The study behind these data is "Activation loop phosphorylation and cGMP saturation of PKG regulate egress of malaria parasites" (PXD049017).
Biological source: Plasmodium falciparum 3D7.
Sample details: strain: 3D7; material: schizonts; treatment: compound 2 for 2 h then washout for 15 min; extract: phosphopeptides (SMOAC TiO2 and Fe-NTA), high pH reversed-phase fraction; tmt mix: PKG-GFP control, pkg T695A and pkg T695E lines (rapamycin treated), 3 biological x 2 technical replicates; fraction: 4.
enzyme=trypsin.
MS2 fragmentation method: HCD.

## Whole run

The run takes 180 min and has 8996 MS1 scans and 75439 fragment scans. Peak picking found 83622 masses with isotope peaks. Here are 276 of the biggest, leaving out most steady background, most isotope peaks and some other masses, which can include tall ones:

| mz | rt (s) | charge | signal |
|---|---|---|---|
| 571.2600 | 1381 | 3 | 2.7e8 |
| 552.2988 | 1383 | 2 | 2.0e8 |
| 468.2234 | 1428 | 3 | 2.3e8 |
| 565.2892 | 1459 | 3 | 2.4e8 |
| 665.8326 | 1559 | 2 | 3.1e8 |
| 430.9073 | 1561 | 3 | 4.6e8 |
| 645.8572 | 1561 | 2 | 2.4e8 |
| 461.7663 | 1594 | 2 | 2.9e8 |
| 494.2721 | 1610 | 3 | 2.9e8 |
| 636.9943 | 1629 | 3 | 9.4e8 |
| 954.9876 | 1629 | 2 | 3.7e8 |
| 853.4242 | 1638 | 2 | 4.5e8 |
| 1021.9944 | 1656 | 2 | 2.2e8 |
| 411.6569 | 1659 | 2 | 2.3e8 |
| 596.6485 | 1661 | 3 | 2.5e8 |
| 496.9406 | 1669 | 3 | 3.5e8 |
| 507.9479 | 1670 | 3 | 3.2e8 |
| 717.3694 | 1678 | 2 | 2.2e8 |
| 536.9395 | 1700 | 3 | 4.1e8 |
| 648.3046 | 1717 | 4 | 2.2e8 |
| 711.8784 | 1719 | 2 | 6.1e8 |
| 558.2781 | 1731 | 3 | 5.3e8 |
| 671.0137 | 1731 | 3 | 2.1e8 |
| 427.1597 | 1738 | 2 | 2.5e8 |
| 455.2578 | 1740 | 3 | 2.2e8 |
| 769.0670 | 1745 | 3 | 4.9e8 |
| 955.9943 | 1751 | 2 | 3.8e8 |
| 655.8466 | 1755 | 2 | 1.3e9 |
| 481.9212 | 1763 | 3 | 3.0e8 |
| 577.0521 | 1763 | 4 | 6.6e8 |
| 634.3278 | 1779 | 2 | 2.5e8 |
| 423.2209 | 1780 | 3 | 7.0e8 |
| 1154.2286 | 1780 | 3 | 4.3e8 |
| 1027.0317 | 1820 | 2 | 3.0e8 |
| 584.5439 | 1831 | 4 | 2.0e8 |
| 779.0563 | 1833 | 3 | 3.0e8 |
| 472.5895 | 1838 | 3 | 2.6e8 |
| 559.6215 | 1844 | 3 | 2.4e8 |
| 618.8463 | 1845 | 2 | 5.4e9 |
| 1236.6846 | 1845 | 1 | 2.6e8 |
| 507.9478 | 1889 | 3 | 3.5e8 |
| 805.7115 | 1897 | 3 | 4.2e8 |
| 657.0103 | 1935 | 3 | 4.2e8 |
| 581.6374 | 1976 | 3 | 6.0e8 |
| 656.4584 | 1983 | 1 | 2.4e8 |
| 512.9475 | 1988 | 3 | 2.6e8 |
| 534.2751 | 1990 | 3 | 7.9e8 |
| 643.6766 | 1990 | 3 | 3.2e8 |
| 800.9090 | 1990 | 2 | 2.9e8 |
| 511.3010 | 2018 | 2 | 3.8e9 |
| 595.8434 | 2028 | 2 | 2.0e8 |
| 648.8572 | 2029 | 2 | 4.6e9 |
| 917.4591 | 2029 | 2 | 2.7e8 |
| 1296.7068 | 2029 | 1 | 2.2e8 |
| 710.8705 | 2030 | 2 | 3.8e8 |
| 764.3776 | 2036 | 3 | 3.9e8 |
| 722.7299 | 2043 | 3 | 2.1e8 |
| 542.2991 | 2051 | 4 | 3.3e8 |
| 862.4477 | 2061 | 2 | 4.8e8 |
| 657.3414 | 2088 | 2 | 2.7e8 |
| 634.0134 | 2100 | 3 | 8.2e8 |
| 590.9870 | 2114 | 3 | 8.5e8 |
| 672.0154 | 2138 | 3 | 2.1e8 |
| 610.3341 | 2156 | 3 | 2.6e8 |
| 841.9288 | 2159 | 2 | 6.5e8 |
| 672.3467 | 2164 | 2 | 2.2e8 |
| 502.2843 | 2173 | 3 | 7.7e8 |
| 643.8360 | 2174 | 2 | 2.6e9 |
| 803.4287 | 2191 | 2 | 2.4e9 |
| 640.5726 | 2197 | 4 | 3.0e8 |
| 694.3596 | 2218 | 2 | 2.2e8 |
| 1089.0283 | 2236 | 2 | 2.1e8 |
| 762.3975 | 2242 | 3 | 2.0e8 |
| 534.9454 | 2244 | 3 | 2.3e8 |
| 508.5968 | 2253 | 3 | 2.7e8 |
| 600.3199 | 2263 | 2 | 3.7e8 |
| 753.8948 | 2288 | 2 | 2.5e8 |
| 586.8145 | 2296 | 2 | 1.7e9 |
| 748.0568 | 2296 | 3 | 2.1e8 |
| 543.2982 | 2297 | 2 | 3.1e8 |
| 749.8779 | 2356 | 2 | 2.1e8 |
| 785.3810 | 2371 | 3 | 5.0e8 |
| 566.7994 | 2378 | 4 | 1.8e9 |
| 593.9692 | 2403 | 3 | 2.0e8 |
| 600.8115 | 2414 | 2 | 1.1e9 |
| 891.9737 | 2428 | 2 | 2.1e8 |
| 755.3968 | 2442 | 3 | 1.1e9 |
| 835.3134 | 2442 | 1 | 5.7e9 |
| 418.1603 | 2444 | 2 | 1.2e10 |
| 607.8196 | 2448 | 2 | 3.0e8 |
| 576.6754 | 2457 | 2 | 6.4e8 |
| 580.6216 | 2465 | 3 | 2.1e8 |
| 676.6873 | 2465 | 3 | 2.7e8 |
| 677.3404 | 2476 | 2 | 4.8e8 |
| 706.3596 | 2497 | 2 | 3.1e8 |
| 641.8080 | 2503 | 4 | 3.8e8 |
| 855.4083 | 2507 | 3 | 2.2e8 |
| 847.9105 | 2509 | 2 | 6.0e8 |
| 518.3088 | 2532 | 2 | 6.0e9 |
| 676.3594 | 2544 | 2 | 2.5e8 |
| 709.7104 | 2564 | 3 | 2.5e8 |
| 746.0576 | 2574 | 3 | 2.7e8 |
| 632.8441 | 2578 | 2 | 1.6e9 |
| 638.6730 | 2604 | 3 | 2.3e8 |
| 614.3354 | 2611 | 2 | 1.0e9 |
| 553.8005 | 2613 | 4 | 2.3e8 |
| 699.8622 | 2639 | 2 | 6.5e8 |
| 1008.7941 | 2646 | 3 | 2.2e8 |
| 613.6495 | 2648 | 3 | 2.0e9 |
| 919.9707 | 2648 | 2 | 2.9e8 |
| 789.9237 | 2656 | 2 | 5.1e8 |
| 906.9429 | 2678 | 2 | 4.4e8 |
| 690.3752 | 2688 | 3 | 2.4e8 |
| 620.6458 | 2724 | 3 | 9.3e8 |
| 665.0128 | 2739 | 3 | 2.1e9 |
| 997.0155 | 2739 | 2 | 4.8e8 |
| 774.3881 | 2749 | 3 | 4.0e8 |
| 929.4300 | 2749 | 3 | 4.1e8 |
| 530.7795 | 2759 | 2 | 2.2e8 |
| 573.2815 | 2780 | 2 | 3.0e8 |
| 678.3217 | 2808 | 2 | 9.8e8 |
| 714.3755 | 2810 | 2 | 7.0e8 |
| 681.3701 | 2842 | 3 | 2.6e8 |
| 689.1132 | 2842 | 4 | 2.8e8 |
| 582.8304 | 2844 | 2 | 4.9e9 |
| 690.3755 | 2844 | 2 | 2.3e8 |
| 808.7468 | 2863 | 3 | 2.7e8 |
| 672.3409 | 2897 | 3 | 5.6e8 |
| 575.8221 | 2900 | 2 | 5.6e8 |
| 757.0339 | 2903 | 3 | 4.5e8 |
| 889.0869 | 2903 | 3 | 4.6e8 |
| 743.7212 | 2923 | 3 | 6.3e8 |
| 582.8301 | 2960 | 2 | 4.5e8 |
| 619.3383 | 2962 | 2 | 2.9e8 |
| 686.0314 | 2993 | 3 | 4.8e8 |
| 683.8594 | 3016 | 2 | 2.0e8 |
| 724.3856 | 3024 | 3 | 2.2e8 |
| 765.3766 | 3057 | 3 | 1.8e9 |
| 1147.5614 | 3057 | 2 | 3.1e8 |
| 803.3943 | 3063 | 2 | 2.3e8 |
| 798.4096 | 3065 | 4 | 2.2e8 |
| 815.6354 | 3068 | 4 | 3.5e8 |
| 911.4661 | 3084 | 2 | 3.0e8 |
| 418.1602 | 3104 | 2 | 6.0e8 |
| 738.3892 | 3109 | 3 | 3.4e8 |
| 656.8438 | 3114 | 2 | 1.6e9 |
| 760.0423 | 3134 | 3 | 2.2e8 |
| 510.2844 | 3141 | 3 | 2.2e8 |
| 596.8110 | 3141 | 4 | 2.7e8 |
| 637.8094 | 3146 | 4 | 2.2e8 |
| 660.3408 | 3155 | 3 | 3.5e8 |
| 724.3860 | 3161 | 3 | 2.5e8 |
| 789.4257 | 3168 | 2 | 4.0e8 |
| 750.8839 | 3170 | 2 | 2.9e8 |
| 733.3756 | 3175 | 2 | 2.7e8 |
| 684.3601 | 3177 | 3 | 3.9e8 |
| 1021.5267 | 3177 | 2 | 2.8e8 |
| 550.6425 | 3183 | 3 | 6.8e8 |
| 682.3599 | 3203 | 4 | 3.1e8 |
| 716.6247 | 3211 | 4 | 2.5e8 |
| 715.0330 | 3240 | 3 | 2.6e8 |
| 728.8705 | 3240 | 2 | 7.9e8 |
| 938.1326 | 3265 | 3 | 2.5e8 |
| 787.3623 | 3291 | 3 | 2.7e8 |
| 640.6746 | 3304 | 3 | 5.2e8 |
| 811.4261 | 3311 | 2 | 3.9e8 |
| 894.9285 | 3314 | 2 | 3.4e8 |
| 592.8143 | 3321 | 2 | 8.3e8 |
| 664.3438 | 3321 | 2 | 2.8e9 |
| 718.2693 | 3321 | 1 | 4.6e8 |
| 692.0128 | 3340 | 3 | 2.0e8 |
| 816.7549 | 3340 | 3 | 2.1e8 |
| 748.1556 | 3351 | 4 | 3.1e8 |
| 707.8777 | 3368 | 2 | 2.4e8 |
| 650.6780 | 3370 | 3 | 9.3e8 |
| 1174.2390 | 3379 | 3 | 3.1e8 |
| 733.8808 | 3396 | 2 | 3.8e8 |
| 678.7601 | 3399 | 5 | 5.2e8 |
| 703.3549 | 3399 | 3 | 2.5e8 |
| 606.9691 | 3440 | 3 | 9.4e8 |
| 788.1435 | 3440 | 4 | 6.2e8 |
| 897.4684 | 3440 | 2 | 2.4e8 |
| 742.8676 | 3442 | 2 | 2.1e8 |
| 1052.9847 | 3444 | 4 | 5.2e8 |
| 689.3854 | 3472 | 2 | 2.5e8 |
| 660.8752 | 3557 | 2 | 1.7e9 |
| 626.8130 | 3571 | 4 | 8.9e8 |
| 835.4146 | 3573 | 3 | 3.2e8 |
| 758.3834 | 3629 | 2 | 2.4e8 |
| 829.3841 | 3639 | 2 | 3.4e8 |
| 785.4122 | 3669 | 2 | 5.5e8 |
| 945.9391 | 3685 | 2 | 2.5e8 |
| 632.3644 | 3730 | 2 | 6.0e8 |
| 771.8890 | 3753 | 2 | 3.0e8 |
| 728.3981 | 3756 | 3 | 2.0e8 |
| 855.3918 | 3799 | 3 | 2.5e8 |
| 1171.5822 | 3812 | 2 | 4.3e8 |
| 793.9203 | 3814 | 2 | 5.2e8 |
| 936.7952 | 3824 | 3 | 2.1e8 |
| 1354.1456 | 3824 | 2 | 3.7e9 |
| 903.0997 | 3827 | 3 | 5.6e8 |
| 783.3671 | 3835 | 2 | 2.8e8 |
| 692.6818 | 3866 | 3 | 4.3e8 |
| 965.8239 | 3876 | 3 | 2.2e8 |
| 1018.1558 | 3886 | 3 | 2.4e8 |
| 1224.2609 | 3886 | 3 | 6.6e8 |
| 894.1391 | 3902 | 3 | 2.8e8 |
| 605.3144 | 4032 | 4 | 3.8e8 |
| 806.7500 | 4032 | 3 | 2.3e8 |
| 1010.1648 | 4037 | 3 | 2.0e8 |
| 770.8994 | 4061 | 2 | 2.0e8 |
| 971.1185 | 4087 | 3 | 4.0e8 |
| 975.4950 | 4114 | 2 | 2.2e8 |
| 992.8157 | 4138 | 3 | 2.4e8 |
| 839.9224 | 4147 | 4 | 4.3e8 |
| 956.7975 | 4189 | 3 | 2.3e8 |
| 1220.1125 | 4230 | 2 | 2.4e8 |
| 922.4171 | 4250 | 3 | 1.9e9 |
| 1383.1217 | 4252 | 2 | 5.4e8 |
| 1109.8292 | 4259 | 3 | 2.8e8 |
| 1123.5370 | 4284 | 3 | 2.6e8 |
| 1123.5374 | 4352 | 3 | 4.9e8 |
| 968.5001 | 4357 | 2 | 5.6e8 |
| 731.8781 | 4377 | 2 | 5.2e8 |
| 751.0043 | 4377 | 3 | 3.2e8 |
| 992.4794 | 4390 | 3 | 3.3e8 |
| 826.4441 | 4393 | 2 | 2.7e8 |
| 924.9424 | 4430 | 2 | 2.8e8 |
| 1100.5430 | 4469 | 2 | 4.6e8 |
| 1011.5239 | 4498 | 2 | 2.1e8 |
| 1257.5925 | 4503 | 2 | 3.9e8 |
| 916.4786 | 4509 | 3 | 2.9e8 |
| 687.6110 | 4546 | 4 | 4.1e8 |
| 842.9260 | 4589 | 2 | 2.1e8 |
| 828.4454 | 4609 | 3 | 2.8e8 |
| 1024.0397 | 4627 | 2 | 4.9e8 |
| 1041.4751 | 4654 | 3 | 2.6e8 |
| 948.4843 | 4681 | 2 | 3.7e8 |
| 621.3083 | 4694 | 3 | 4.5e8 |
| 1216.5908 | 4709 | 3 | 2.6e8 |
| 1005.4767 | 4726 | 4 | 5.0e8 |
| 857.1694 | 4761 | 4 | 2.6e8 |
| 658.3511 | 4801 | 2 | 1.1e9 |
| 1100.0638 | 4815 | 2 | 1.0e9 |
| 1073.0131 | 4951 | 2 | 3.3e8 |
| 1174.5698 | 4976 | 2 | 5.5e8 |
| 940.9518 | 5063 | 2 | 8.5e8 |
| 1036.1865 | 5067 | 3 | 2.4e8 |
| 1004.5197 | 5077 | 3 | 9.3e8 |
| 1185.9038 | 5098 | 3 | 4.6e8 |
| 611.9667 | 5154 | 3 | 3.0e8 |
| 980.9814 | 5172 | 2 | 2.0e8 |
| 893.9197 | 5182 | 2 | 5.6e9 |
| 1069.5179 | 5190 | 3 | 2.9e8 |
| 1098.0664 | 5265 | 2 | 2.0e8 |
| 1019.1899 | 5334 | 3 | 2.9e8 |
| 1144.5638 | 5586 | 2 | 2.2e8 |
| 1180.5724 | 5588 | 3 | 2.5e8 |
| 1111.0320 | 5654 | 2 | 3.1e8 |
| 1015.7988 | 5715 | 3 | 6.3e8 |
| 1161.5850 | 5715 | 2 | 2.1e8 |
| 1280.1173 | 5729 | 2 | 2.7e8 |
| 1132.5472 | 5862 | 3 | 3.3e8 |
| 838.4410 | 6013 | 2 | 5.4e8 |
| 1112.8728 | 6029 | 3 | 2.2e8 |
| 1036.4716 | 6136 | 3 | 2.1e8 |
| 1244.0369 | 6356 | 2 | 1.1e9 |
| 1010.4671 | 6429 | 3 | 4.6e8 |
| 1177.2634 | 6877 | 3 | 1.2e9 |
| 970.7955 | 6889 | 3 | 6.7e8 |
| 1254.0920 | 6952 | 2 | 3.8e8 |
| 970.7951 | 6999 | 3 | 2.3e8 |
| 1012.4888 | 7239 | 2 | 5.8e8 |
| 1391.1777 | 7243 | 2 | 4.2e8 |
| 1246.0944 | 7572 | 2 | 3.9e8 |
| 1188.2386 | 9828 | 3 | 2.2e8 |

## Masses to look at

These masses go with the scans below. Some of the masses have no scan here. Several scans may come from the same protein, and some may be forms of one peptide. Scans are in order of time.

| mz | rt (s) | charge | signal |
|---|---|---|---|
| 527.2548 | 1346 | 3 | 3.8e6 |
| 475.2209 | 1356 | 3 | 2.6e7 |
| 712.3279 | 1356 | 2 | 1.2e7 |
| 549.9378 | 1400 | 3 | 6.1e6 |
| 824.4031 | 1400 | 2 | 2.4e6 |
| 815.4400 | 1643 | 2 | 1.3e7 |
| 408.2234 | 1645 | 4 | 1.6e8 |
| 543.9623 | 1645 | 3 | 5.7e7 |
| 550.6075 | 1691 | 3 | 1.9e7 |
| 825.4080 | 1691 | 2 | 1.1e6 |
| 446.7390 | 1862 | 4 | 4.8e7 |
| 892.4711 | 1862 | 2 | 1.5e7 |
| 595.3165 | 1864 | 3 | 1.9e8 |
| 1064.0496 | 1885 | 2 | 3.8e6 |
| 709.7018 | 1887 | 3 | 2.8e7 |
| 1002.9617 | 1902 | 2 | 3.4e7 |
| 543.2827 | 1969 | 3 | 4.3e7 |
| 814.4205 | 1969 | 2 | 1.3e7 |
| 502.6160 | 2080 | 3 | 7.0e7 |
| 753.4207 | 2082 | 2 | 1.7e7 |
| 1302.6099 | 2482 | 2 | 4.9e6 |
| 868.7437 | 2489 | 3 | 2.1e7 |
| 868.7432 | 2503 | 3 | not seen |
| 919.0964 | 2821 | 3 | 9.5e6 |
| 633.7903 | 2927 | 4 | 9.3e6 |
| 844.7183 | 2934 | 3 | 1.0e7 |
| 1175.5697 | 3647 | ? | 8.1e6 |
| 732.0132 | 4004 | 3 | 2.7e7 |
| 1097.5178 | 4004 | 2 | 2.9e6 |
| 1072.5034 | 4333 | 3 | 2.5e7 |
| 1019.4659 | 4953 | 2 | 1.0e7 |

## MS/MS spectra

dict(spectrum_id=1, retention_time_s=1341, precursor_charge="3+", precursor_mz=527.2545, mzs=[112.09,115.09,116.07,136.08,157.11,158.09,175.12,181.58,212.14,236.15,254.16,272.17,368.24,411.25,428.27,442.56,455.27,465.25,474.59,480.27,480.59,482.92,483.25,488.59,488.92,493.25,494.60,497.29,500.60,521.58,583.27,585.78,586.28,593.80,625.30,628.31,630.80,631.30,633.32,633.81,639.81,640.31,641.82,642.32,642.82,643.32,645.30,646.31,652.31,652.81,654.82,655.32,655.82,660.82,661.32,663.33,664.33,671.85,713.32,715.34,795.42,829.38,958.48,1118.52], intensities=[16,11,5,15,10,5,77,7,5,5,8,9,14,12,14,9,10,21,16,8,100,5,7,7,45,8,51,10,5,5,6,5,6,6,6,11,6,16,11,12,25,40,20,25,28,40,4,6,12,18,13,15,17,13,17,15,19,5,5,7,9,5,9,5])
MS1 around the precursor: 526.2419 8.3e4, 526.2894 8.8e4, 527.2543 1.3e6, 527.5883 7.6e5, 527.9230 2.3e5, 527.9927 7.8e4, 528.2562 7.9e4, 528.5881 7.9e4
Matched peaks:
ion	m/z
y1+	175.12
parent-H3PO4+++	494.60
b1+	465.25
Imm-R-NH3	112.09
Imm-Y	136.08
y3+	428.27
y3-NH3+	411.25
b2+	628.31
y1-H2O+	157.11
y4-H3PO4+	497.29
b5++	493.25
b3+	715.34
b4+	829.38
parent-NH3+++	521.58
y1-NH3+	158.09
Candidate sequences:
#1 (tmtpro)-C(cam)YSNRS(ph)PRR: 99%

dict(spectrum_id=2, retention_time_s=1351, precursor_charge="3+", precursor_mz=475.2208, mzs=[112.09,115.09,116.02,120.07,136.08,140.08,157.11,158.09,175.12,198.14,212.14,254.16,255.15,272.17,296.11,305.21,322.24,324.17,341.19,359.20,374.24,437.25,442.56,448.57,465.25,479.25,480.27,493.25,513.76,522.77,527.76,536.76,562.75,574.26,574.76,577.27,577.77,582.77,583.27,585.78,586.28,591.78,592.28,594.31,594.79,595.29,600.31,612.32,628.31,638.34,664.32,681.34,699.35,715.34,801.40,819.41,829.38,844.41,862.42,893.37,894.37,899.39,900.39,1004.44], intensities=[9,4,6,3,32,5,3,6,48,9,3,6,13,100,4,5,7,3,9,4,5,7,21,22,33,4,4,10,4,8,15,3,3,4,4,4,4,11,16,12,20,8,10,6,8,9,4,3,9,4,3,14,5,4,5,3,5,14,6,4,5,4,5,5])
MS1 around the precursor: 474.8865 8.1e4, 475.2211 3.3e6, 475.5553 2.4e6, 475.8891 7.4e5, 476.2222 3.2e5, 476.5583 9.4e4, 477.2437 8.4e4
Against scan 1, this peptide measures about 156.10 Da lighter. Recurring here: that scan's b1+, b2+, b3+, b4+, b5++ and y1+. Moved by the same mass: that scan's y3+ to 272.17 (y2+ here).
Matched peaks:
ion	m/z
y2+	272.17
y1+	175.12
b1+	465.25
Imm-Y	136.08
parent-H3PO4+++	442.56
b6-H3PO4++	527.76
y2-NH3+	255.15
b5++	493.25
y3-H3PO4+	341.19
Imm-R-NH3	112.09
b2+	628.31
a1+	437.25
y1-NH3+	158.09
y2-H2O+	254.16
cleaved tag	305.21
b4+	829.38
a2+	600.31
b3+	715.34
y1-H2O+	157.11
Candidate sequences:
#1 (tmtpro)-C(cam)YSNRS(ph)PR: 99%

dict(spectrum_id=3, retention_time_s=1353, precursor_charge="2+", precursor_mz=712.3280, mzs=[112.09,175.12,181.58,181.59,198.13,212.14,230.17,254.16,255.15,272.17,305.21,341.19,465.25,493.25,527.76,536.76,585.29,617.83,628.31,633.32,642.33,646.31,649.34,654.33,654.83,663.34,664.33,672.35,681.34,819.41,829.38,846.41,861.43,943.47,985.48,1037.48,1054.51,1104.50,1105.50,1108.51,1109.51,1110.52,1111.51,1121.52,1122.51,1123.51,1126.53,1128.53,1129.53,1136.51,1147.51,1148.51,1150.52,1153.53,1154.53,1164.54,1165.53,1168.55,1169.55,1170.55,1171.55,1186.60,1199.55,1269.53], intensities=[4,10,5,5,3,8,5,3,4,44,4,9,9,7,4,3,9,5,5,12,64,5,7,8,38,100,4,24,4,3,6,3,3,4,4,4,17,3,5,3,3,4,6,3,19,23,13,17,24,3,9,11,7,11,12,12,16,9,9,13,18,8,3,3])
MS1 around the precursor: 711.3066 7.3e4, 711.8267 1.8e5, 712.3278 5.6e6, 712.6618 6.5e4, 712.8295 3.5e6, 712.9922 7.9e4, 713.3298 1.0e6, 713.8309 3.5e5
The same neutral mass as scan 2, in a different charge state and at about the same time. Shared peaks include scan 2's b1+, b2+, b4+, b5++, y1+ and y2+.
Matched peaks:
ion	m/z
parent-H3PO4++	663.34
y2+	272.17
b6-H3PO4+	1054.51
y1+	175.12
b1+	465.25
y3-H3PO4+	341.19
b5++	493.25
b4+	829.38
b2+	628.31
b5+	985.48
b6-H3PO4++	527.76
Imm-R-NH3	112.09
cleaved tag	305.21
y2-NH3+	255.15
y2-H2O+	254.16
y7-H3PO4+	861.43
Candidate sequences:
#1 (tmtpro)-C(cam)YSNRS(ph)PR: 99%

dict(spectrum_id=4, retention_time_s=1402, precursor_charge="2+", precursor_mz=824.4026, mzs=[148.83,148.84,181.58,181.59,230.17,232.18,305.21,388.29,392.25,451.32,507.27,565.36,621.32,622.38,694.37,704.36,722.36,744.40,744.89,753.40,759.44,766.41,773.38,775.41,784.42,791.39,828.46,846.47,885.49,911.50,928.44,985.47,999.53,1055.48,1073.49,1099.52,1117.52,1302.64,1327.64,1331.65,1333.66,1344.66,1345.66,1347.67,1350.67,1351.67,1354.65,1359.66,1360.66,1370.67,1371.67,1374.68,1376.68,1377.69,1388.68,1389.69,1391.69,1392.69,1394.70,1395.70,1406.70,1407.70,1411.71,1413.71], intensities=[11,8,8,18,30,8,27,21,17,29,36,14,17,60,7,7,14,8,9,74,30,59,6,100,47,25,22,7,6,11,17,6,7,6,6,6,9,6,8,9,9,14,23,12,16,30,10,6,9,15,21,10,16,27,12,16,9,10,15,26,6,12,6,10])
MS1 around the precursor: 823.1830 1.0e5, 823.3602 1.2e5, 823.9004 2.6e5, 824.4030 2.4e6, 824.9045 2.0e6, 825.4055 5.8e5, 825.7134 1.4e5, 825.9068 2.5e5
Matched peaks:
ion	m/z
parent-H3PO4++	775.41
y3+	622.38
b2+	507.27
y4+	759.44
y1+	451.32
cleaved tag	305.21
b5-H3PO4+	791.39
y5-H3PO4+	828.46
b6-H3PO4+	928.44
b3+	621.32
b1+	392.25
y2+	565.36
b4+	722.36
a4+	694.37
b4-H2O+	704.36
b7-H3PO4+	985.47
b8-H3PO4+	1099.52
Candidate sequences:
#1 (tmtpro)-SDNTS(ph)HGNK(tmtpro): 95%
#2 (tmtpro)-SDNT(ph)SHGNK(tmtpro): 5%
The fragments leave the site open.

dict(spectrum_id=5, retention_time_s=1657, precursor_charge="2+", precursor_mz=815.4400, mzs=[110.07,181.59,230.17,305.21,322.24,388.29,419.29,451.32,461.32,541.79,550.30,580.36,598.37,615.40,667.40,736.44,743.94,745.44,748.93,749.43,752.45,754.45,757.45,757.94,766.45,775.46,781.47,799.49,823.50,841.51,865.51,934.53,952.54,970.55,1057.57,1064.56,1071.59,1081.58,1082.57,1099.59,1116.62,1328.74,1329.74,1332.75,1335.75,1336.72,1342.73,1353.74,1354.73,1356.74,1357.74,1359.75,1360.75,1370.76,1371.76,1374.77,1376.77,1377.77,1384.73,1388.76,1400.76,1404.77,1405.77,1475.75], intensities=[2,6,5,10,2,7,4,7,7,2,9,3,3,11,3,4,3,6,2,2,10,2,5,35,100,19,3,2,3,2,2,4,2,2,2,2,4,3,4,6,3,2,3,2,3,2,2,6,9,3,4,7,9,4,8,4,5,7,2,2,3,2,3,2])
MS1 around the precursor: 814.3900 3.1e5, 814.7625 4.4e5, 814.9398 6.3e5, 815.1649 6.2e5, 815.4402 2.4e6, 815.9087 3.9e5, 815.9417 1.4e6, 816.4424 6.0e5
Matched peaks:
ion	m/z
parent-H3PO4++	766.45
cleaved tag	305.21
b1+	461.32
y1+	451.32
y6-H3PO4+	1071.59
y5-H3PO4+	934.53
b6-H3PO4+	1081.58
b2+	598.37
b3-H3PO4+	667.40
b4-H3PO4+	823.50
y2+	580.36
y4+	865.51
Imm-H	110.07
b5-H3PO4+	952.54
Candidate sequences:
#1 (tmtpro)-RHS(ph)REEK(tmtpro): 99%

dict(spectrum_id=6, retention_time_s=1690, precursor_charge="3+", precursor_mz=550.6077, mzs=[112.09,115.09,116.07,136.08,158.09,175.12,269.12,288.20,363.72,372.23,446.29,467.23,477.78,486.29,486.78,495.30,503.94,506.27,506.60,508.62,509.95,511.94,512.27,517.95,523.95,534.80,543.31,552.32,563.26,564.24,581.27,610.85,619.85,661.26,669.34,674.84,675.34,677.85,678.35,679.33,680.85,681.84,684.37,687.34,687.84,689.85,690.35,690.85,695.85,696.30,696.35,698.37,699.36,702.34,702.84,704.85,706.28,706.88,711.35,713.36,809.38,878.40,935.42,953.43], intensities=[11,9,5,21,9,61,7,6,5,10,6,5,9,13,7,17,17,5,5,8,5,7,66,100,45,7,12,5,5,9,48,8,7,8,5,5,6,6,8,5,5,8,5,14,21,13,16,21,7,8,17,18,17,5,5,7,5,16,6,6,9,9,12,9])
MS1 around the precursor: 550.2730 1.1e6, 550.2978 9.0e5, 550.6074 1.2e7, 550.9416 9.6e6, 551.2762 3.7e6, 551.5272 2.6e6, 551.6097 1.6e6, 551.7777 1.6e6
Matched peaks:
ion	m/z
parent-H3PO4+++	517.95
y1+	175.12
y4+	581.27
Imm-Y	136.08
b6-H3PO4++	486.29
b7-H3PO4++	543.31
y8-H3PO4+	935.42
Imm-R-NH3	112.09
b4-H3PO4++	372.23
y4-NH3+	564.24
y1-NH3+	158.09
y7-H3PO4+	878.40
y6+	809.38
y5+	696.30
y3+	467.23
y4-H2O+	563.26
Candidate sequences:
#1 (tmtpro)-RRGS(ph)LDNYER: 99%

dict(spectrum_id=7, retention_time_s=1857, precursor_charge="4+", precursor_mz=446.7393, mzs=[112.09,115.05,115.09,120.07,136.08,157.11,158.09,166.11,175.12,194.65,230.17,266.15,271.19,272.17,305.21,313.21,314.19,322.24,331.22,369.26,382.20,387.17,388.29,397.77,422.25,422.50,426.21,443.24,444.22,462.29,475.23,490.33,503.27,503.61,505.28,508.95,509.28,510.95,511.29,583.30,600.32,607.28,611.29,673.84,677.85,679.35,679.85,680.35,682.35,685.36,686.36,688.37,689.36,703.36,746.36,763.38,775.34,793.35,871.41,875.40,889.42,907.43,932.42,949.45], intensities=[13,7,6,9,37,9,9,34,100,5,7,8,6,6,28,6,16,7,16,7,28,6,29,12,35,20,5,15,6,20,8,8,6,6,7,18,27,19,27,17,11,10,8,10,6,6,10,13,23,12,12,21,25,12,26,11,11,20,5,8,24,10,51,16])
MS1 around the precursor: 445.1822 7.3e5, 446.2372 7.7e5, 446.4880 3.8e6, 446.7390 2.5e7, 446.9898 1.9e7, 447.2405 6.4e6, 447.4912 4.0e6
Matched peaks:
ion	m/z
y1+	175.12
Imm-Y	136.08
parent-H3PO4++++	422.25
y2++	166.11
y6-H3PO4++	382.20
cleaved tag	305.21
parent-H3PO4++++ M+1	422.50
b3++	462.29
y8-H3PO4+	949.45
y2-NH3+	314.19
y2+	331.22
y3-NH3+	443.24
Imm-R-NH3	112.09
b2++	397.77
y6-H3PO4+	763.38
y5-H3PO4+	600.32
y1-NH3+	158.09
y1-H2O+	157.11
y4++	266.15
y8-H3PO4++	475.23
b1++	369.26
y2-H2O+	313.21
Candidate sequences:
#1 (tmtpro)-K(tmtpro)GEYS(ph)AERR: 99%

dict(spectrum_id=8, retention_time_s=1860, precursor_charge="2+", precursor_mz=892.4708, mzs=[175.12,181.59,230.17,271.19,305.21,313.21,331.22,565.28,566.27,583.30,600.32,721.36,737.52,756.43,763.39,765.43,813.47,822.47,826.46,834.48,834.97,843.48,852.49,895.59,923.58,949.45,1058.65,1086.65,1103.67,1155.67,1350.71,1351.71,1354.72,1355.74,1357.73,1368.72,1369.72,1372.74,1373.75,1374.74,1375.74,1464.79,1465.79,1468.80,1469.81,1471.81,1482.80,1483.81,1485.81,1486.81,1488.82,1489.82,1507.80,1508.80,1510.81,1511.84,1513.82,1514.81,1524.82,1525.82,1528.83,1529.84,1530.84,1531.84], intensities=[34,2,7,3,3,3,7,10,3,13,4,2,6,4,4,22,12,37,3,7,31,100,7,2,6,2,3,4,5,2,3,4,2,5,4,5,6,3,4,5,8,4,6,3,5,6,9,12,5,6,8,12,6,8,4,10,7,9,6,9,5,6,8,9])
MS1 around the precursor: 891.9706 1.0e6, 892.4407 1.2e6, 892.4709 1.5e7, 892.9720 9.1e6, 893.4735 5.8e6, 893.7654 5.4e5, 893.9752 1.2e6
Matched peaks:
ion	m/z
parent-H3PO4++	843.48
y1+	175.12
b8-H3PO4+	1511.84
y2+	331.22
b3+	923.58
b1+	737.52
b7-H3PO4+	1355.74
b4+	1086.65
b8-H3PO4++	756.43
y5-H3PO4+	600.32
y6-H3PO4+	763.39
cleaved tag	305.21
a4+	1058.65
y2-H2O+	313.21
b5-H3PO4+	1155.67
y8-H3PO4+	949.45
a3+	895.59
Candidate sequences:
#1 (tmtpro)-K(tmtpro)GEYS(ph)AERR: 99%

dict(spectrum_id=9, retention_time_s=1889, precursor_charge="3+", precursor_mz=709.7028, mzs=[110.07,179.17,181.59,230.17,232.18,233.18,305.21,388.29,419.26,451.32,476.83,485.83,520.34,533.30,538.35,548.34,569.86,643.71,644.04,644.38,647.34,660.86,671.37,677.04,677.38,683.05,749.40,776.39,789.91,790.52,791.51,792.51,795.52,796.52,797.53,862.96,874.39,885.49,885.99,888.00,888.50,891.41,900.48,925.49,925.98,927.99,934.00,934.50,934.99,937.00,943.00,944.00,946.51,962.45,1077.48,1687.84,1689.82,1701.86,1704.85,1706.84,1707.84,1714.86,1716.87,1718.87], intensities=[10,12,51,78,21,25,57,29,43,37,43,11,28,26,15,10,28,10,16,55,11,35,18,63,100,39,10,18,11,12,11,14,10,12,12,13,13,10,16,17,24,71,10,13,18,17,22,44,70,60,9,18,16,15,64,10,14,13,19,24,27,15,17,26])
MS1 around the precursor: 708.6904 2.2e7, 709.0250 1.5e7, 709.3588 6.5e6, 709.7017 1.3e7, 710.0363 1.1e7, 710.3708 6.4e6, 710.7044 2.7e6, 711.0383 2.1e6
Matched peaks:
ion	m/z
parent-H3PO4+++ M+1	677.38
b5+	891.41
b7+	1077.48
parent-H3PO4+++	677.04
cleaved tag	305.21
b1+	419.26
y3-H3PO4++	476.83
y1+	451.32
y5-H3PO4++	569.86
y2-H3PO4+	520.34
b2+	533.30
b4+	776.39
b6+	962.45
b5-NH3+	874.39
b3+	647.34
b9-H3PO4++	789.91
Candidate sequences:
#1 (tmtpro)-NNNEDADK(tmtpro)S(ph)K(tmtpro): 99%

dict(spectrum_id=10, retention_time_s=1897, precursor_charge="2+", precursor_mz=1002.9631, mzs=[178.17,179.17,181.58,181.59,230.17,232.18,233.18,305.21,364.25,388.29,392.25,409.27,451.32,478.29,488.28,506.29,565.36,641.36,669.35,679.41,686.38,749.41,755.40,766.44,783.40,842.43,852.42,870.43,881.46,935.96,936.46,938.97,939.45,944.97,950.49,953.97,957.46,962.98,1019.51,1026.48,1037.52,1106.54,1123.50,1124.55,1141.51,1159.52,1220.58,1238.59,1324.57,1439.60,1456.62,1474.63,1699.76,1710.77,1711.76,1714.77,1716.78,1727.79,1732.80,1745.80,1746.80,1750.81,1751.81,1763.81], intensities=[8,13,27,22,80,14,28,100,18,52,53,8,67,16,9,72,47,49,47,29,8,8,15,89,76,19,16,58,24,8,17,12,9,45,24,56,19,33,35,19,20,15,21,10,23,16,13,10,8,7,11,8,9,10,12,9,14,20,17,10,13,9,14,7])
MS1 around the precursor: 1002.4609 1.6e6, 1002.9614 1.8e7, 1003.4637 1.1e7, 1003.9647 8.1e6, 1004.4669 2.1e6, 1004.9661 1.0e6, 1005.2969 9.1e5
Matched peaks:
ion	m/z
cleaved tag	305.21
y4+	766.44
b4+	783.40
b2+	506.29
y1+	451.32
b5+	870.43
parent-H3PO4++	953.97
b1+	392.25
a3+	641.36
b3+	669.35
y2+	565.36
y3+	679.41
y6-H3PO4+	950.49
y5+	881.46
b8-H3PO4+	1141.51
y7-H3PO4+	1037.52
b7-H3PO4+	1026.48
a5+	842.43
b6+	957.46
a1+	364.25
a2+	478.29
b5-H2O+	852.42
a4+	755.40
b11-H3PO4+	1456.62
y9-H3PO4+	1238.59
y8-H3PO4+	1124.55
b6-H2O+	939.45
b2-H2O+	488.28
y4-NH3+	749.41
Candidate sequences:
#1 (tmtpro)-SNYNSSS(ph)DSNNK(tmtpro): 98%

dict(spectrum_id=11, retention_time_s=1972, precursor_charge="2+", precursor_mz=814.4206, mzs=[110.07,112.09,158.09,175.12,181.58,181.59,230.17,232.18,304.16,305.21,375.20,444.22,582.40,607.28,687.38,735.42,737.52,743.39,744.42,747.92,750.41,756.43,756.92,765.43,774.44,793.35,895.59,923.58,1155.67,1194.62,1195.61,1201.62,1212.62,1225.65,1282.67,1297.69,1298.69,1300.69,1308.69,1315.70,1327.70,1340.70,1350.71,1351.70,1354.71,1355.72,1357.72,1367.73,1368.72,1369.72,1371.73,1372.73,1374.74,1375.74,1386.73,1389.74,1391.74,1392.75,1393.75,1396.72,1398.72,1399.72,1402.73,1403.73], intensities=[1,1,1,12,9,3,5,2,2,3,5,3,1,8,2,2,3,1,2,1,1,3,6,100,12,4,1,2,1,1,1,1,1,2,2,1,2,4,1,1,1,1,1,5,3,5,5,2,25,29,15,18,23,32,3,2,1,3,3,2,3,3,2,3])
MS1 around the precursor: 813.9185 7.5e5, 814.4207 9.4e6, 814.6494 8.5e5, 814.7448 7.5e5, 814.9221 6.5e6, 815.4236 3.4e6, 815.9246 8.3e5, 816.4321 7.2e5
Against scan 8, the neutral mass is about 156.10 Da lighter. Shared peaks include scan 8's b1+, b3+ and y1+.
Matched peaks:
ion	m/z
parent-H3PO4++	765.43
y1+	175.12
y5-H3PO4+	607.28
y3+	375.20
y7-H3PO4+	793.35
b1+	737.52
cleaved tag	305.21
y4-H3PO4+	444.22
b3+	923.58
y2+	304.16
b5-H3PO4+	1155.67
Imm-R-NH3	112.09
y1-NH3+	158.09
a3+	895.59
Candidate sequences:
#1 (tmtpro)-K(tmtpro)GEYS(ph)AER: 99%

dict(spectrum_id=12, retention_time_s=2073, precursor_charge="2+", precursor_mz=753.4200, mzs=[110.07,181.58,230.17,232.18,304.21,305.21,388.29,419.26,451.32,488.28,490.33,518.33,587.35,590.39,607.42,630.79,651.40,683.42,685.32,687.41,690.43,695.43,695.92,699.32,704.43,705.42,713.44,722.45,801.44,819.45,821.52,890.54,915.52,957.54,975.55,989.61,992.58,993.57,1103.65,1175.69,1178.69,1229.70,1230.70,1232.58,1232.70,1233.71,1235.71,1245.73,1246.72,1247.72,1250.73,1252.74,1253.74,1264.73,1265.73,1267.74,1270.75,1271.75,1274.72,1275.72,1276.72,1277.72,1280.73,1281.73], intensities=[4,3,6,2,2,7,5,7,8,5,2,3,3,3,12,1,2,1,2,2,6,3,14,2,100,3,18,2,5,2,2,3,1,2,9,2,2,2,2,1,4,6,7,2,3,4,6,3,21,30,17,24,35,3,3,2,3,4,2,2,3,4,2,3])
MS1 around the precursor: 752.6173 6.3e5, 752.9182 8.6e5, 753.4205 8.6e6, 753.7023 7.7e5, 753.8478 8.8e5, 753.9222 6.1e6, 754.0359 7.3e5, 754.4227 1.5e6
Matched peaks:
ion	m/z
parent-H3PO4++	704.43
y2+	607.42
y1+	451.32
cleaved tag	305.21
b1+	419.26
b5-H3PO4+	801.44
b3-H3PO4+	587.35
y5-H3PO4+	890.54
b2+	518.33
y2-NH3+	590.39
y3-NH3+	705.42
y4+	821.52
b6-H3PO4+	957.54
y6-H3PO4+	989.61
b3+	685.32
a2+	490.33
y3+	722.45
Candidate sequences:
#1 (tmtpro)-NVS(ph)VDRK(tmtpro): 99%

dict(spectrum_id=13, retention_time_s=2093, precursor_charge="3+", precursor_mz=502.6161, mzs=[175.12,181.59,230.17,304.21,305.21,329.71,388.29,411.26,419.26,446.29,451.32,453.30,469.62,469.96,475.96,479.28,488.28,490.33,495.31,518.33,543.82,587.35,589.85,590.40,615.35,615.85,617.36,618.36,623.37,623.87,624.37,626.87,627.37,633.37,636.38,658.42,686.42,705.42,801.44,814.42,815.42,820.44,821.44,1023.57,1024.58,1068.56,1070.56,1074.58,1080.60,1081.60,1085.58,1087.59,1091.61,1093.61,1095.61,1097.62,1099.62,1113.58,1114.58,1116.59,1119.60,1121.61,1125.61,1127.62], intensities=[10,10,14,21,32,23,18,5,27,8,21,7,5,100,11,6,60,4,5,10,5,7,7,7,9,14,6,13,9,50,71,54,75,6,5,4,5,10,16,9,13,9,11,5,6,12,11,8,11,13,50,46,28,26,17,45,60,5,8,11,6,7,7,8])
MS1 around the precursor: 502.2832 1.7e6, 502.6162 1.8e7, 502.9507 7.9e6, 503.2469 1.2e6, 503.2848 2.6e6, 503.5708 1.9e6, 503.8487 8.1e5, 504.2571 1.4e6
Same neutral mass as scan 12, in a different charge state and at about the same time. Shared peaks include scan 12's b1+, b2+ and y1+.
Matched peaks:
ion	m/z
parent-H3PO4+++	469.96
y6+	1087.59
cleaved tag	305.21
b1+	419.26
y2++	304.21
y1+	451.32
b5-H3PO4+	801.44
y6-NH3+	1070.56
b2+	518.33
y3-NH3+	705.42
b3-H3PO4+	587.35
y2-NH3+	590.40
b6-H3PO4++	479.28
y4++	411.26
y6-H3PO4++	495.31
b4-H3PO4+	686.42
a2+	490.33
Candidate sequences:
#1 (tmtpro)-NVS(ph)VDRK(tmtpro): 99%

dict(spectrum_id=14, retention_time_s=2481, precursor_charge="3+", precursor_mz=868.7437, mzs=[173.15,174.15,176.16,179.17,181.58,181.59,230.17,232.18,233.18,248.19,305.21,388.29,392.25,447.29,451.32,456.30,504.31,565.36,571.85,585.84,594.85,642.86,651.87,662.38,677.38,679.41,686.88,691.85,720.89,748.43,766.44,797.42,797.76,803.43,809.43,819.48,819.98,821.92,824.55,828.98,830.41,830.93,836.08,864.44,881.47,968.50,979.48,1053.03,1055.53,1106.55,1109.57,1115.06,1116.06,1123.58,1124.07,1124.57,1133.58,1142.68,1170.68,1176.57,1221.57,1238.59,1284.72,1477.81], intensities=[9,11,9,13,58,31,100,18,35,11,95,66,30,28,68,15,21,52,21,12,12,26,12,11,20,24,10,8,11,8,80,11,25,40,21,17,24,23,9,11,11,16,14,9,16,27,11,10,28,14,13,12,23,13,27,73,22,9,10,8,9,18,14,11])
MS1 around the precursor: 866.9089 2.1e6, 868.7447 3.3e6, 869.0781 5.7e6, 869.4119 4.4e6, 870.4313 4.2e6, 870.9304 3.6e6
Compared with scan 10, the neutral mass is about 599.30 Da heavier. Recurring here: that scan's b1+, y1+, y2+, y3+, y4+ and y5+.
Matched peaks:
ion	m/z
cleaved tag	305.21
y4+	766.44
y1+	451.32
y2+	565.36
b1+	392.25
y7+	1055.53
b3-H3PO4++	447.29
y6+	968.50
b6-H3PO4++	642.86
y3+	679.41
b4-H3PO4++	504.31
y9-H3PO4+	1238.59
y5+	881.47
parent-H3PO4+++	836.08
b6-H3PO4+	1284.72
b5-H3PO4++	585.84
y3-NH3+	662.38
b5-H3PO4+	1170.68
y5-NH3+	864.44
b2+	824.55
y4-H2O+	748.43
b6++	691.85
Candidate sequences:
#1 (tmtpro)-SK(tmtpro)S(ph)NYNS(ph)SSDSNNK(tmtpro): 90%
#2 (tmtpro)-SK(tmtpro)S(ph)NYNSS(ph)SDSNNK(tmtpro): 10%
The fragments leave the site open.

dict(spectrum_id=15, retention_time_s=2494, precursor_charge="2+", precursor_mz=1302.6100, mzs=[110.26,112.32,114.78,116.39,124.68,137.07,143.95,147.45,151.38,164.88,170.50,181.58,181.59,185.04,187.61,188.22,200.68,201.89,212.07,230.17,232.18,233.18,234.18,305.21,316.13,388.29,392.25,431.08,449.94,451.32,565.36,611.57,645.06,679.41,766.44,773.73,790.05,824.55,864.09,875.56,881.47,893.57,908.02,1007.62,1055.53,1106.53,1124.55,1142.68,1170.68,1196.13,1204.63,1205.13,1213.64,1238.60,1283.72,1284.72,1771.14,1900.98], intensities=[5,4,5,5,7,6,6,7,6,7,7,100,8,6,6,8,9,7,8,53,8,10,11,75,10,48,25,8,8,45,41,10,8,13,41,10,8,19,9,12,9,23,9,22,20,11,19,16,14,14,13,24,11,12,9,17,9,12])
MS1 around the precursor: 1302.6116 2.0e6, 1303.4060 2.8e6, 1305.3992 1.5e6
Same neutral mass as scan 14, in a different charge state and at about the same time. Recurring here: that scan's b1+, b2+, y1+, y2+, y3+, y4+, y5+ and y7+.
Matched peaks:
ion	m/z
cleaved tag	305.21
y1+	451.32
y4+	766.44
y2+	565.36
b1+	392.25
b3-H3PO4+	893.57
b4-H3PO4+	1007.62
y7+	1055.53
b2+	824.55
y8-H3PO4+	1124.55
b6-H3PO4+	1284.72
b5-H3PO4+	1170.68
y3+	679.41
y9-H3PO4+	1238.60
y5+	881.47
Candidate sequences:
#1 (tmtpro)-SK(tmtpro)S(ph)NYNS(ph)SSDSNNK(tmtpro): 95%

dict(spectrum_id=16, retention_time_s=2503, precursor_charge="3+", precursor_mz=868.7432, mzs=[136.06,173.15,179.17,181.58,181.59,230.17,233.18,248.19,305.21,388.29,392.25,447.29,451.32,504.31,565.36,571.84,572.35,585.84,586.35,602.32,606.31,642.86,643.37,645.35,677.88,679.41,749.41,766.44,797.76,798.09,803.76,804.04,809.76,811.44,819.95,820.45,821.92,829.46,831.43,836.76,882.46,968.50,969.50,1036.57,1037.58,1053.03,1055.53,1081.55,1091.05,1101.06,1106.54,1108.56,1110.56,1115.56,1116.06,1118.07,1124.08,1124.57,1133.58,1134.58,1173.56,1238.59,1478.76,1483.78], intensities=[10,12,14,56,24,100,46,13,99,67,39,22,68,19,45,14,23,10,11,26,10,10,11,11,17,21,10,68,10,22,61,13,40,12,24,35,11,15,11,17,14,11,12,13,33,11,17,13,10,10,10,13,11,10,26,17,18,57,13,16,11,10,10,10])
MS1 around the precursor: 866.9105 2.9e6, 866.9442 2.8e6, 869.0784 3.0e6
Same precursor as scan 14 and at about the same time. Recurring here: that scan's b1+, y1+, y2+, y3+, y4+, y6+ and y7+.
Matched peaks:
ion	m/z
cleaved tag	305.21
y1+	451.32
y4+	766.44
y2+	565.36
b1+	392.25
b3-H3PO4++	447.29
y3+	679.41
b4-H3PO4++	504.31
y7+	1055.53
y6+ M+1	969.50
y6+	968.50
b6-H3PO4++ M+1	643.37
b5-H3PO4++ M+1	586.35
y9-H3PO4+	1238.59
y4-NH3+	749.41
b6-H3PO4++	642.86
b5-H3PO4++	585.84
Candidate sequences:
#1 (tmtpro)-SK(tmtpro)S(ph)NYNS(ph)SSDSNNK(tmtpro): 85%
#2 (tmtpro)-SK(tmtpro)S(ph)NYNSS(ph)SDSNNK(tmtpro): 10%
The fragments leave the site open.

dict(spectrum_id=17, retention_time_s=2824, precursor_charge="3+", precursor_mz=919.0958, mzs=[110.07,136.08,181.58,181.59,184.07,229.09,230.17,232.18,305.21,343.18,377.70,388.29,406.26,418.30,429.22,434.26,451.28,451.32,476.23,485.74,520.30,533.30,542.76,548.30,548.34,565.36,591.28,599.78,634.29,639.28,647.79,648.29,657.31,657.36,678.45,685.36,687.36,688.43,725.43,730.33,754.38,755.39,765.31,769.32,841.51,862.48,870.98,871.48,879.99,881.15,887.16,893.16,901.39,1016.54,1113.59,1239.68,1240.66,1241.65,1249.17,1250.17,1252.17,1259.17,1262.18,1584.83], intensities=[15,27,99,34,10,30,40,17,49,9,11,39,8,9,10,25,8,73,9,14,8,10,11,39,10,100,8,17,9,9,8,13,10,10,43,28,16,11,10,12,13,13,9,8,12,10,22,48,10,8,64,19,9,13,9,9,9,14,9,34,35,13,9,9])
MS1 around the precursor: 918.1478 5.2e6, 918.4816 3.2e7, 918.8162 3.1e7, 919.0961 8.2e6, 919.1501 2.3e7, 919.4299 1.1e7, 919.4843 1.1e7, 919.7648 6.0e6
Matched peaks:
ion	m/z
y2+	565.36
y1+	451.32
cleaved tag	305.21
y3+	678.45
b2+	548.30
b3+	685.36
Imm-Y	136.08
b1+	434.26
Imm-H	110.07
b4-H3PO4+	754.38
y4+	841.51
b4-H3PO4++	377.70
y2-NH3+	548.34
a3+	657.36
b3++	343.18
a1+	406.26
a2+	520.30
Candidate sequences:
#1 (tmtpro)-ENHS(ph)TNNNNYNNNYINK(tmtpro): 90%

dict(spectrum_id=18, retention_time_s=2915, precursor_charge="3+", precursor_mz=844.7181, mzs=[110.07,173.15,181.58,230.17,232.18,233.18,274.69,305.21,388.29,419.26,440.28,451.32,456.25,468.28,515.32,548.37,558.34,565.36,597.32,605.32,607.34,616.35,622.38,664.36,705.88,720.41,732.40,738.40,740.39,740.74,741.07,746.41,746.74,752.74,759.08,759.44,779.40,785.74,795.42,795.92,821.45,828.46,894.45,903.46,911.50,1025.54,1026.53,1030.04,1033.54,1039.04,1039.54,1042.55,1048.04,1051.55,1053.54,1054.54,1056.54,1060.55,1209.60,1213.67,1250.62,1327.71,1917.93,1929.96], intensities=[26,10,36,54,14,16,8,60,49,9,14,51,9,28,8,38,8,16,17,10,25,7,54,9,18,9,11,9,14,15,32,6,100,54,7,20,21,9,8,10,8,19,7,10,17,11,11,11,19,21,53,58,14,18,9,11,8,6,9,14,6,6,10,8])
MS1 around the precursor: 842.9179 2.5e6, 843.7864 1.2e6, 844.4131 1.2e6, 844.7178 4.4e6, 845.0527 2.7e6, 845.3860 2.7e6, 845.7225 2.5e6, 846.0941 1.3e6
Relative to scan 4, this peptide measures about 884.34 Da heavier. The peaks in common include that scan's y1+, y2+, y3+ and y4+.
Matched peaks:
ion	m/z
cleaved tag	305.21
y3+	622.38
y1+	451.32
b1+	468.28
Imm-H	110.07
b5-H3PO4++	607.34
y4+	759.44
y5-H3PO4+	828.46
b2+	597.32
y2+	565.36
a1+	440.28
b5-H3PO4+	1213.67
b6-H3PO4++	664.36
b3++	515.32
b6-H3PO4+	1327.71
Candidate sequences:
#1 (tmtpro)-YEK(tmtpro)S(ph)DNT(ph)S(ph)HGNK(tmtpro): 98%

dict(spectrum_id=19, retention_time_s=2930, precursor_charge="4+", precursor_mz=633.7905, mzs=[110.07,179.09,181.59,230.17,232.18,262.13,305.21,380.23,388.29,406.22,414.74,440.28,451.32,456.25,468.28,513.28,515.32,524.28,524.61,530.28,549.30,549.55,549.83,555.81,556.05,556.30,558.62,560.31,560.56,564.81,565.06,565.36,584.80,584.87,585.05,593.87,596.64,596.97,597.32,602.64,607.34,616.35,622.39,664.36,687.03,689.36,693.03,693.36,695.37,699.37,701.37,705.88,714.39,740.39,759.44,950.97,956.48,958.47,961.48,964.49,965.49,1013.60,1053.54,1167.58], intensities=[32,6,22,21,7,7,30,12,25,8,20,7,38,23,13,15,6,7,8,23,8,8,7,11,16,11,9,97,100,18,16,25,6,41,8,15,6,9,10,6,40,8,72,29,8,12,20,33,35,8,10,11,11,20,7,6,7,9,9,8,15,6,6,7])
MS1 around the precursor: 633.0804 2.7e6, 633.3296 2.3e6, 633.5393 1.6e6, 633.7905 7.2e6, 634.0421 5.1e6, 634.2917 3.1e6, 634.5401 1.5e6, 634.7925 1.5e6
The same neutral mass as scan 18, at another charge and at about the same time. Recurring here: that scan's b1+, b2+, b3++, y1+, y2+, y3+ and y4+.
Matched peaks:
ion	m/z
y3+	622.39
b5-H3PO4++	607.34
y1+	451.32
Imm-H	110.07
cleaved tag	305.21
b6-H3PO4++	664.36
y2+	565.36
y5-H3PO4++	414.74
b1+	468.28
y4++	380.23
b2+	597.32
a1+	440.28
b4-H3PO4++	549.83
y4+	759.44
b3++	515.32
Candidate sequences:
#1 (tmtpro)-YEK(tmtpro)S(ph)DNT(ph)S(ph)HGNK(tmtpro): 99%

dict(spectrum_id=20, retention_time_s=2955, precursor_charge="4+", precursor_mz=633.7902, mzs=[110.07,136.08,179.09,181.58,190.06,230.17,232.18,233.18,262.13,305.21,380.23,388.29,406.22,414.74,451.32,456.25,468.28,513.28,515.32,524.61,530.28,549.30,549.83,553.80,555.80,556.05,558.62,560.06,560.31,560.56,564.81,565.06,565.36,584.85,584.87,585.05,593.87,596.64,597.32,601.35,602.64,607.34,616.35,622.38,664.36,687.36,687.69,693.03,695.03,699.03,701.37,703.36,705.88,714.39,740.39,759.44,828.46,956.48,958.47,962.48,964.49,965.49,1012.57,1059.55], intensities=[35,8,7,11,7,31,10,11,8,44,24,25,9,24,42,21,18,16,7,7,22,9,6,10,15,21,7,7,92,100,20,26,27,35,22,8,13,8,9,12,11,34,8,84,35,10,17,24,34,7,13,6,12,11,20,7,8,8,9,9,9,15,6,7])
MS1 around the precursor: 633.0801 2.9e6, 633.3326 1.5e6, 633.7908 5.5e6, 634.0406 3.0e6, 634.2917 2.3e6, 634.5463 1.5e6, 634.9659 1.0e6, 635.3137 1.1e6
The same neutral mass as scan 18, at another charge. Shared peaks include scan 18's b1+, b2+, b3++, y1+, y2+, y3+ and y4+.
Matched peaks:
ion	m/z
y3+	622.38
cleaved tag	305.21
y1+	451.32
b6-H3PO4++	664.36
Imm-H	110.07
b5-H3PO4++	607.34
y2+	565.36
y5-H3PO4++	414.74
y4++	380.23
b1+	468.28
b2+	597.32
Imm-Y	136.08
y5-H3PO4+	828.46
y4+	759.44
b3++	515.32
b4-H3PO4++	549.83
Candidate sequences:
#1 (tmtpro)-YEK(tmtpro)S(ph)DNT(ph)S(ph)HGNK(tmtpro): 99%

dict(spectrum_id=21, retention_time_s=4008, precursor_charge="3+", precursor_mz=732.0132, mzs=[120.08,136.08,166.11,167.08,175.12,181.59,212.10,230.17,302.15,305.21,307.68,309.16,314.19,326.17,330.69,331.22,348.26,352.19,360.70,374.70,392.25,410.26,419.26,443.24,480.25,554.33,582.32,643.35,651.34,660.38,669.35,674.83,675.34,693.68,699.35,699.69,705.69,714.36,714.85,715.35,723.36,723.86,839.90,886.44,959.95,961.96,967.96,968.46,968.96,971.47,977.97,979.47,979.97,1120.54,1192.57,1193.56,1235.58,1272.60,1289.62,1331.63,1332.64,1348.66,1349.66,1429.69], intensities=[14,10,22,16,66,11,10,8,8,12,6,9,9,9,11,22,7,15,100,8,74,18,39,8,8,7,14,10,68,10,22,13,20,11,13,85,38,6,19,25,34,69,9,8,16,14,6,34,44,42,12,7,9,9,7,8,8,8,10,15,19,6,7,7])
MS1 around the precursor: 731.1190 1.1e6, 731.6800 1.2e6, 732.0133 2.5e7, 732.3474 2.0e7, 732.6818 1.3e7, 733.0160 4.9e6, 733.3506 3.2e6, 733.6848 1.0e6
Matched peaks:
ion	m/z
b3-H3PO4+	651.34
y1+	175.12
b1+	419.26
y12++	723.36
y12-NH3++ M+1	715.35
y2+	331.22
y2++	166.11
y11++ M+1	675.34
y12-NH3++	714.85
y11-NH3+ M+1	1332.64
y11-NH3+	1331.63
b2+	582.32
Imm-F	120.08
parent-H3PO4+++	699.35
y11++	674.83
cleaved tag	305.21
y5++	330.69
y5-NH3+	643.35
Imm-Y	136.08
y5+	660.38
y2-NH3+	314.19
PPN internal	309.16
y9-NH3+	1120.54
y7-NH3+	886.44
y3-NH3+	443.24
y11+ M+1	1349.66
a2+	554.33
y11+	1348.66
y12-H2O++	714.36
Candidate sequences:
#1 (tmtpro)-NYS(ph)PPNFSNESIERR: 99%

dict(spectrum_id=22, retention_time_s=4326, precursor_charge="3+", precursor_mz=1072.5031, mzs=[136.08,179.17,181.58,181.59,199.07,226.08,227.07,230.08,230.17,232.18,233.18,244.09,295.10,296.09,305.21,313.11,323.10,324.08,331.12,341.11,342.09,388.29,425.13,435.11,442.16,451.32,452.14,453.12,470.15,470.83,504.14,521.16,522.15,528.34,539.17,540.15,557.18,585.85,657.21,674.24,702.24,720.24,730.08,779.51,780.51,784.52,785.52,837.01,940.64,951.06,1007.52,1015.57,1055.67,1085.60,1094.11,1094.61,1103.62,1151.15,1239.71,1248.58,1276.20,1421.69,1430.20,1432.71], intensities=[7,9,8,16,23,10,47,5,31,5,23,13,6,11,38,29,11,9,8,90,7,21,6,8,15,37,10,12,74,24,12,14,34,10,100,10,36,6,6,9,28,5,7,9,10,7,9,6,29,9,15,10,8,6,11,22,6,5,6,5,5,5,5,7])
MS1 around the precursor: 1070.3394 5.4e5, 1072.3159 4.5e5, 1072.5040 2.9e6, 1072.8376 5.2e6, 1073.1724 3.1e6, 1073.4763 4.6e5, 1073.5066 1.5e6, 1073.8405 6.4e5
Matched peaks:
ion	m/z
b3-H3PO4+	341.11
b4-H3PO4+	470.15
b2-H3PO4+	227.07
cleaved tag	305.21
y1+	451.32
b5-H3PO4+	557.18
y3+	940.64
NES-H2O internal	313.11
y3++	470.83
y12-H3PO4++ M+1	1094.61
y12-H3PO4++	1094.11
y10-NH3++	1015.57
y4++	528.34
y9-NH3++	951.06
y4+	1055.67
NES internal	331.12
Imm-Y	136.08
y5++	585.85
y6-H2O+	1239.71
b6-H3PO4+	720.24
Candidate sequences:
#1 (ac)-S(ph)DNESYIS(ph)AENNK(tmtpro)SDDGK(tmtpro)K(tmtpro): 55%
#2 (ac)-S(ph)DNESYISAENNK(tmtpro)S(ph)DDGK(tmtpro)K(tmtpro): 45%
The fragments leave the site open.

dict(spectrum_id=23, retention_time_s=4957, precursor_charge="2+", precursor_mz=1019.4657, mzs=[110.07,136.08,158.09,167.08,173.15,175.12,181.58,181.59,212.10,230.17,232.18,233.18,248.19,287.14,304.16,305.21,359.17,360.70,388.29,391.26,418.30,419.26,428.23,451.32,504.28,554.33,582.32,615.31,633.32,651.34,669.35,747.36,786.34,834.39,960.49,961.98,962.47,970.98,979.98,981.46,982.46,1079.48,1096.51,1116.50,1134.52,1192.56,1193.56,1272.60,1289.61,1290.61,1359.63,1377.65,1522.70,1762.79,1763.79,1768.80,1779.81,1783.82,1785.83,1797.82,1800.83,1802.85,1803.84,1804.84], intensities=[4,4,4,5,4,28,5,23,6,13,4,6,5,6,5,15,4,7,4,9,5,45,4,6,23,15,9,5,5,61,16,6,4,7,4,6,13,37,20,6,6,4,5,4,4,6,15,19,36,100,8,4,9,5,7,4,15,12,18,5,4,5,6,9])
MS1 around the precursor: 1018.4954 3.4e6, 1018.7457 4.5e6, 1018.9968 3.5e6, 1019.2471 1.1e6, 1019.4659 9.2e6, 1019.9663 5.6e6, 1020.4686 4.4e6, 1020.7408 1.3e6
Compared with scan 21, the neutral mass is about 156.10 Da lighter. Recurring here: that scan's b1+, b2+ and y1+. Moved by the same mass: scan 21's y5+ to 504.28 (y4+ here), y11+ to 1192.56 (y10+ here).
Matched peaks:
ion	m/z
b3-H3PO4+	651.34
b1+	419.26
y11+	1289.61
y1+	175.12
y4+	504.28
cleaved tag	305.21
a2+	554.33
b2+	582.32
a1+	391.26
y7+	834.39
y6+	747.36
y10+	1192.56
y2-NH3+	287.14
y8+ M+1	982.46
y8+	981.46
y2+	304.16
y5+	633.32
y5-H2O+	615.31
PNF internal	359.17
y1-NH3+	158.09
Imm-Y	136.08
Candidate sequences:
#1 (tmtpro)-NYS(ph)PPNFSNESIER: 99%

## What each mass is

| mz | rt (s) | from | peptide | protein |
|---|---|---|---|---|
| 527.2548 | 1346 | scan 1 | (tmtpro)-C(cam)YSNRS(ph)PRR | RNA-binding protein, putative (Q8IJZ3) |
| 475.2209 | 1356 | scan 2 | (tmtpro)-C(cam)YSNRS(ph)PR | RNA-binding protein, putative (Q8IJZ3) |
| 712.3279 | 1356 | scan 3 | (tmtpro)-C(cam)YSNRS(ph)PR | RNA-binding protein, putative (Q8IJZ3) |
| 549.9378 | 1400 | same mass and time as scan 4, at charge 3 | (tmtpro)-SDNTS(ph)HGNK(tmtpro) (site uncertain) | RNA-binding protein, putative (Q8IJZ3) |
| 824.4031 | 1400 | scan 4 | (tmtpro)-SDNTS(ph)HGNK(tmtpro) (site uncertain) | RNA-binding protein, putative (Q8IJZ3) |
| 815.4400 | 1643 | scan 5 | (tmtpro)-RHS(ph)REEK(tmtpro) | RNA-binding protein, putative (Q8IJZ3) |
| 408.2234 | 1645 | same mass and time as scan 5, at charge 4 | (tmtpro)-RHS(ph)REEK(tmtpro) | RNA-binding protein, putative (Q8IJZ3) |
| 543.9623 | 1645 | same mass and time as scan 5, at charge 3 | (tmtpro)-RHS(ph)REEK(tmtpro) | RNA-binding protein, putative (Q8IJZ3) |
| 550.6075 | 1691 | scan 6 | (tmtpro)-RRGS(ph)LDNYER | RNA-binding protein, putative (Q8IJZ3) |
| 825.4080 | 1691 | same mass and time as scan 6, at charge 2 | (tmtpro)-RRGS(ph)LDNYER | RNA-binding protein, putative (Q8IJZ3) |
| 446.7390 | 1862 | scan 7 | (tmtpro)-K(tmtpro)GEYS(ph)AERR | RNA-binding protein, putative (Q8IJZ3) |
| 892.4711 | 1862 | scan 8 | (tmtpro)-K(tmtpro)GEYS(ph)AERR | RNA-binding protein, putative (Q8IJZ3) |
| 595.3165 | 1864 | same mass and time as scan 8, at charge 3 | (tmtpro)-K(tmtpro)GEYS(ph)AERR | RNA-binding protein, putative (Q8IJZ3) |
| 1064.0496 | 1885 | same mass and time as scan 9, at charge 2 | (tmtpro)-NNNEDADK(tmtpro)S(ph)K(tmtpro) | CRAL/TRIO domain-containing protein, putative (Q8I2U6) |
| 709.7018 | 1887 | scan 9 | (tmtpro)-NNNEDADK(tmtpro)S(ph)K(tmtpro) | CRAL/TRIO domain-containing protein, putative (Q8I2U6) |
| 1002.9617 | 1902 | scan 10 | (tmtpro)-SNYNSSS(ph)DSNNK(tmtpro) | CRAL/TRIO domain-containing protein, putative (Q8I2U6) |
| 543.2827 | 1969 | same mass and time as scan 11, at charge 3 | (tmtpro)-K(tmtpro)GEYS(ph)AER | RNA-binding protein, putative (Q8IJZ3) |
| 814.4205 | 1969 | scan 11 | (tmtpro)-K(tmtpro)GEYS(ph)AER | RNA-binding protein, putative (Q8IJZ3) |
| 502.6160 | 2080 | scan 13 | (tmtpro)-NVS(ph)VDRK(tmtpro) | RNA-binding protein, putative (Q8IJZ3) |
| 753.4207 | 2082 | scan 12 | (tmtpro)-NVS(ph)VDRK(tmtpro) | RNA-binding protein, putative (Q8IJZ3) |
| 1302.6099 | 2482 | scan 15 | (tmtpro)-SK(tmtpro)S(ph)NYNS(ph)SSDSNNK(tmtpro) | CRAL/TRIO domain-containing protein, putative (Q8I2U6) |
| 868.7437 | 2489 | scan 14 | (tmtpro)-SK(tmtpro)S(ph)NYNS(ph)SSDSNNK(tmtpro) (site uncertain) | CRAL/TRIO domain-containing protein, putative (Q8I2U6) |
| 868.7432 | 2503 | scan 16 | (tmtpro)-SK(tmtpro)S(ph)NYNS(ph)SSDSNNK(tmtpro) (site uncertain) | CRAL/TRIO domain-containing protein, putative (Q8I2U6) |
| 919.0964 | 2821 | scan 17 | (tmtpro)-ENHS(ph)TNNNNYNNNYINK(tmtpro) | RNA-binding protein, putative (Q8IJZ3) |
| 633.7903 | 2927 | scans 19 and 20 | (tmtpro)-YEK(tmtpro)S(ph)DNT(ph)S(ph)HGNK(tmtpro) | RNA-binding protein, putative (Q8IJZ3) |
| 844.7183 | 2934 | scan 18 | (tmtpro)-YEK(tmtpro)S(ph)DNT(ph)S(ph)HGNK(tmtpro) | RNA-binding protein, putative (Q8IJZ3) |
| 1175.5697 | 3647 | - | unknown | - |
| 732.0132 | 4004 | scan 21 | (tmtpro)-NYS(ph)PPNFSNESIERR | RNA-binding protein, putative (Q8IJZ3) |
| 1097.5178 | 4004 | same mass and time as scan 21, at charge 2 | (tmtpro)-NYS(ph)PPNFSNESIERR | RNA-binding protein, putative (Q8IJZ3) |
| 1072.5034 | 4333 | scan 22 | (ac)-S(ph)DNESYIS(ph)AENNK(tmtpro)SDDGK(tmtpro)K(tmtpro) (site uncertain) | CRAL/TRIO domain-containing protein, putative (Q8I2U6) |
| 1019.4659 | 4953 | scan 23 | (tmtpro)-NYS(ph)PPNFSNESIER | RNA-binding protein, putative (Q8IJZ3) |

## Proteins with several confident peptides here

- Scans 1, 2, 3, 4, 5, 6, 7, 8, 11, 12, 13, 17, 18, 19, 20, 21 and 23: 12 peptides of RNA-binding protein, putative (PF3D7_1004400, Q8IJZ3). These scans cover residues 9-17, 31-42, 91-100, 132-147, 170-186, 216-222 and 423-437 of its 880 residues.
- Scans 9, 10, 14, 15, 16 and 22: 4 peptides of CRAL/TRIO domain-containing protein, putative (PF3D7_0920700, Q8I2U6). These scans cover residues 2-20 and 415-436 of its 593 residues.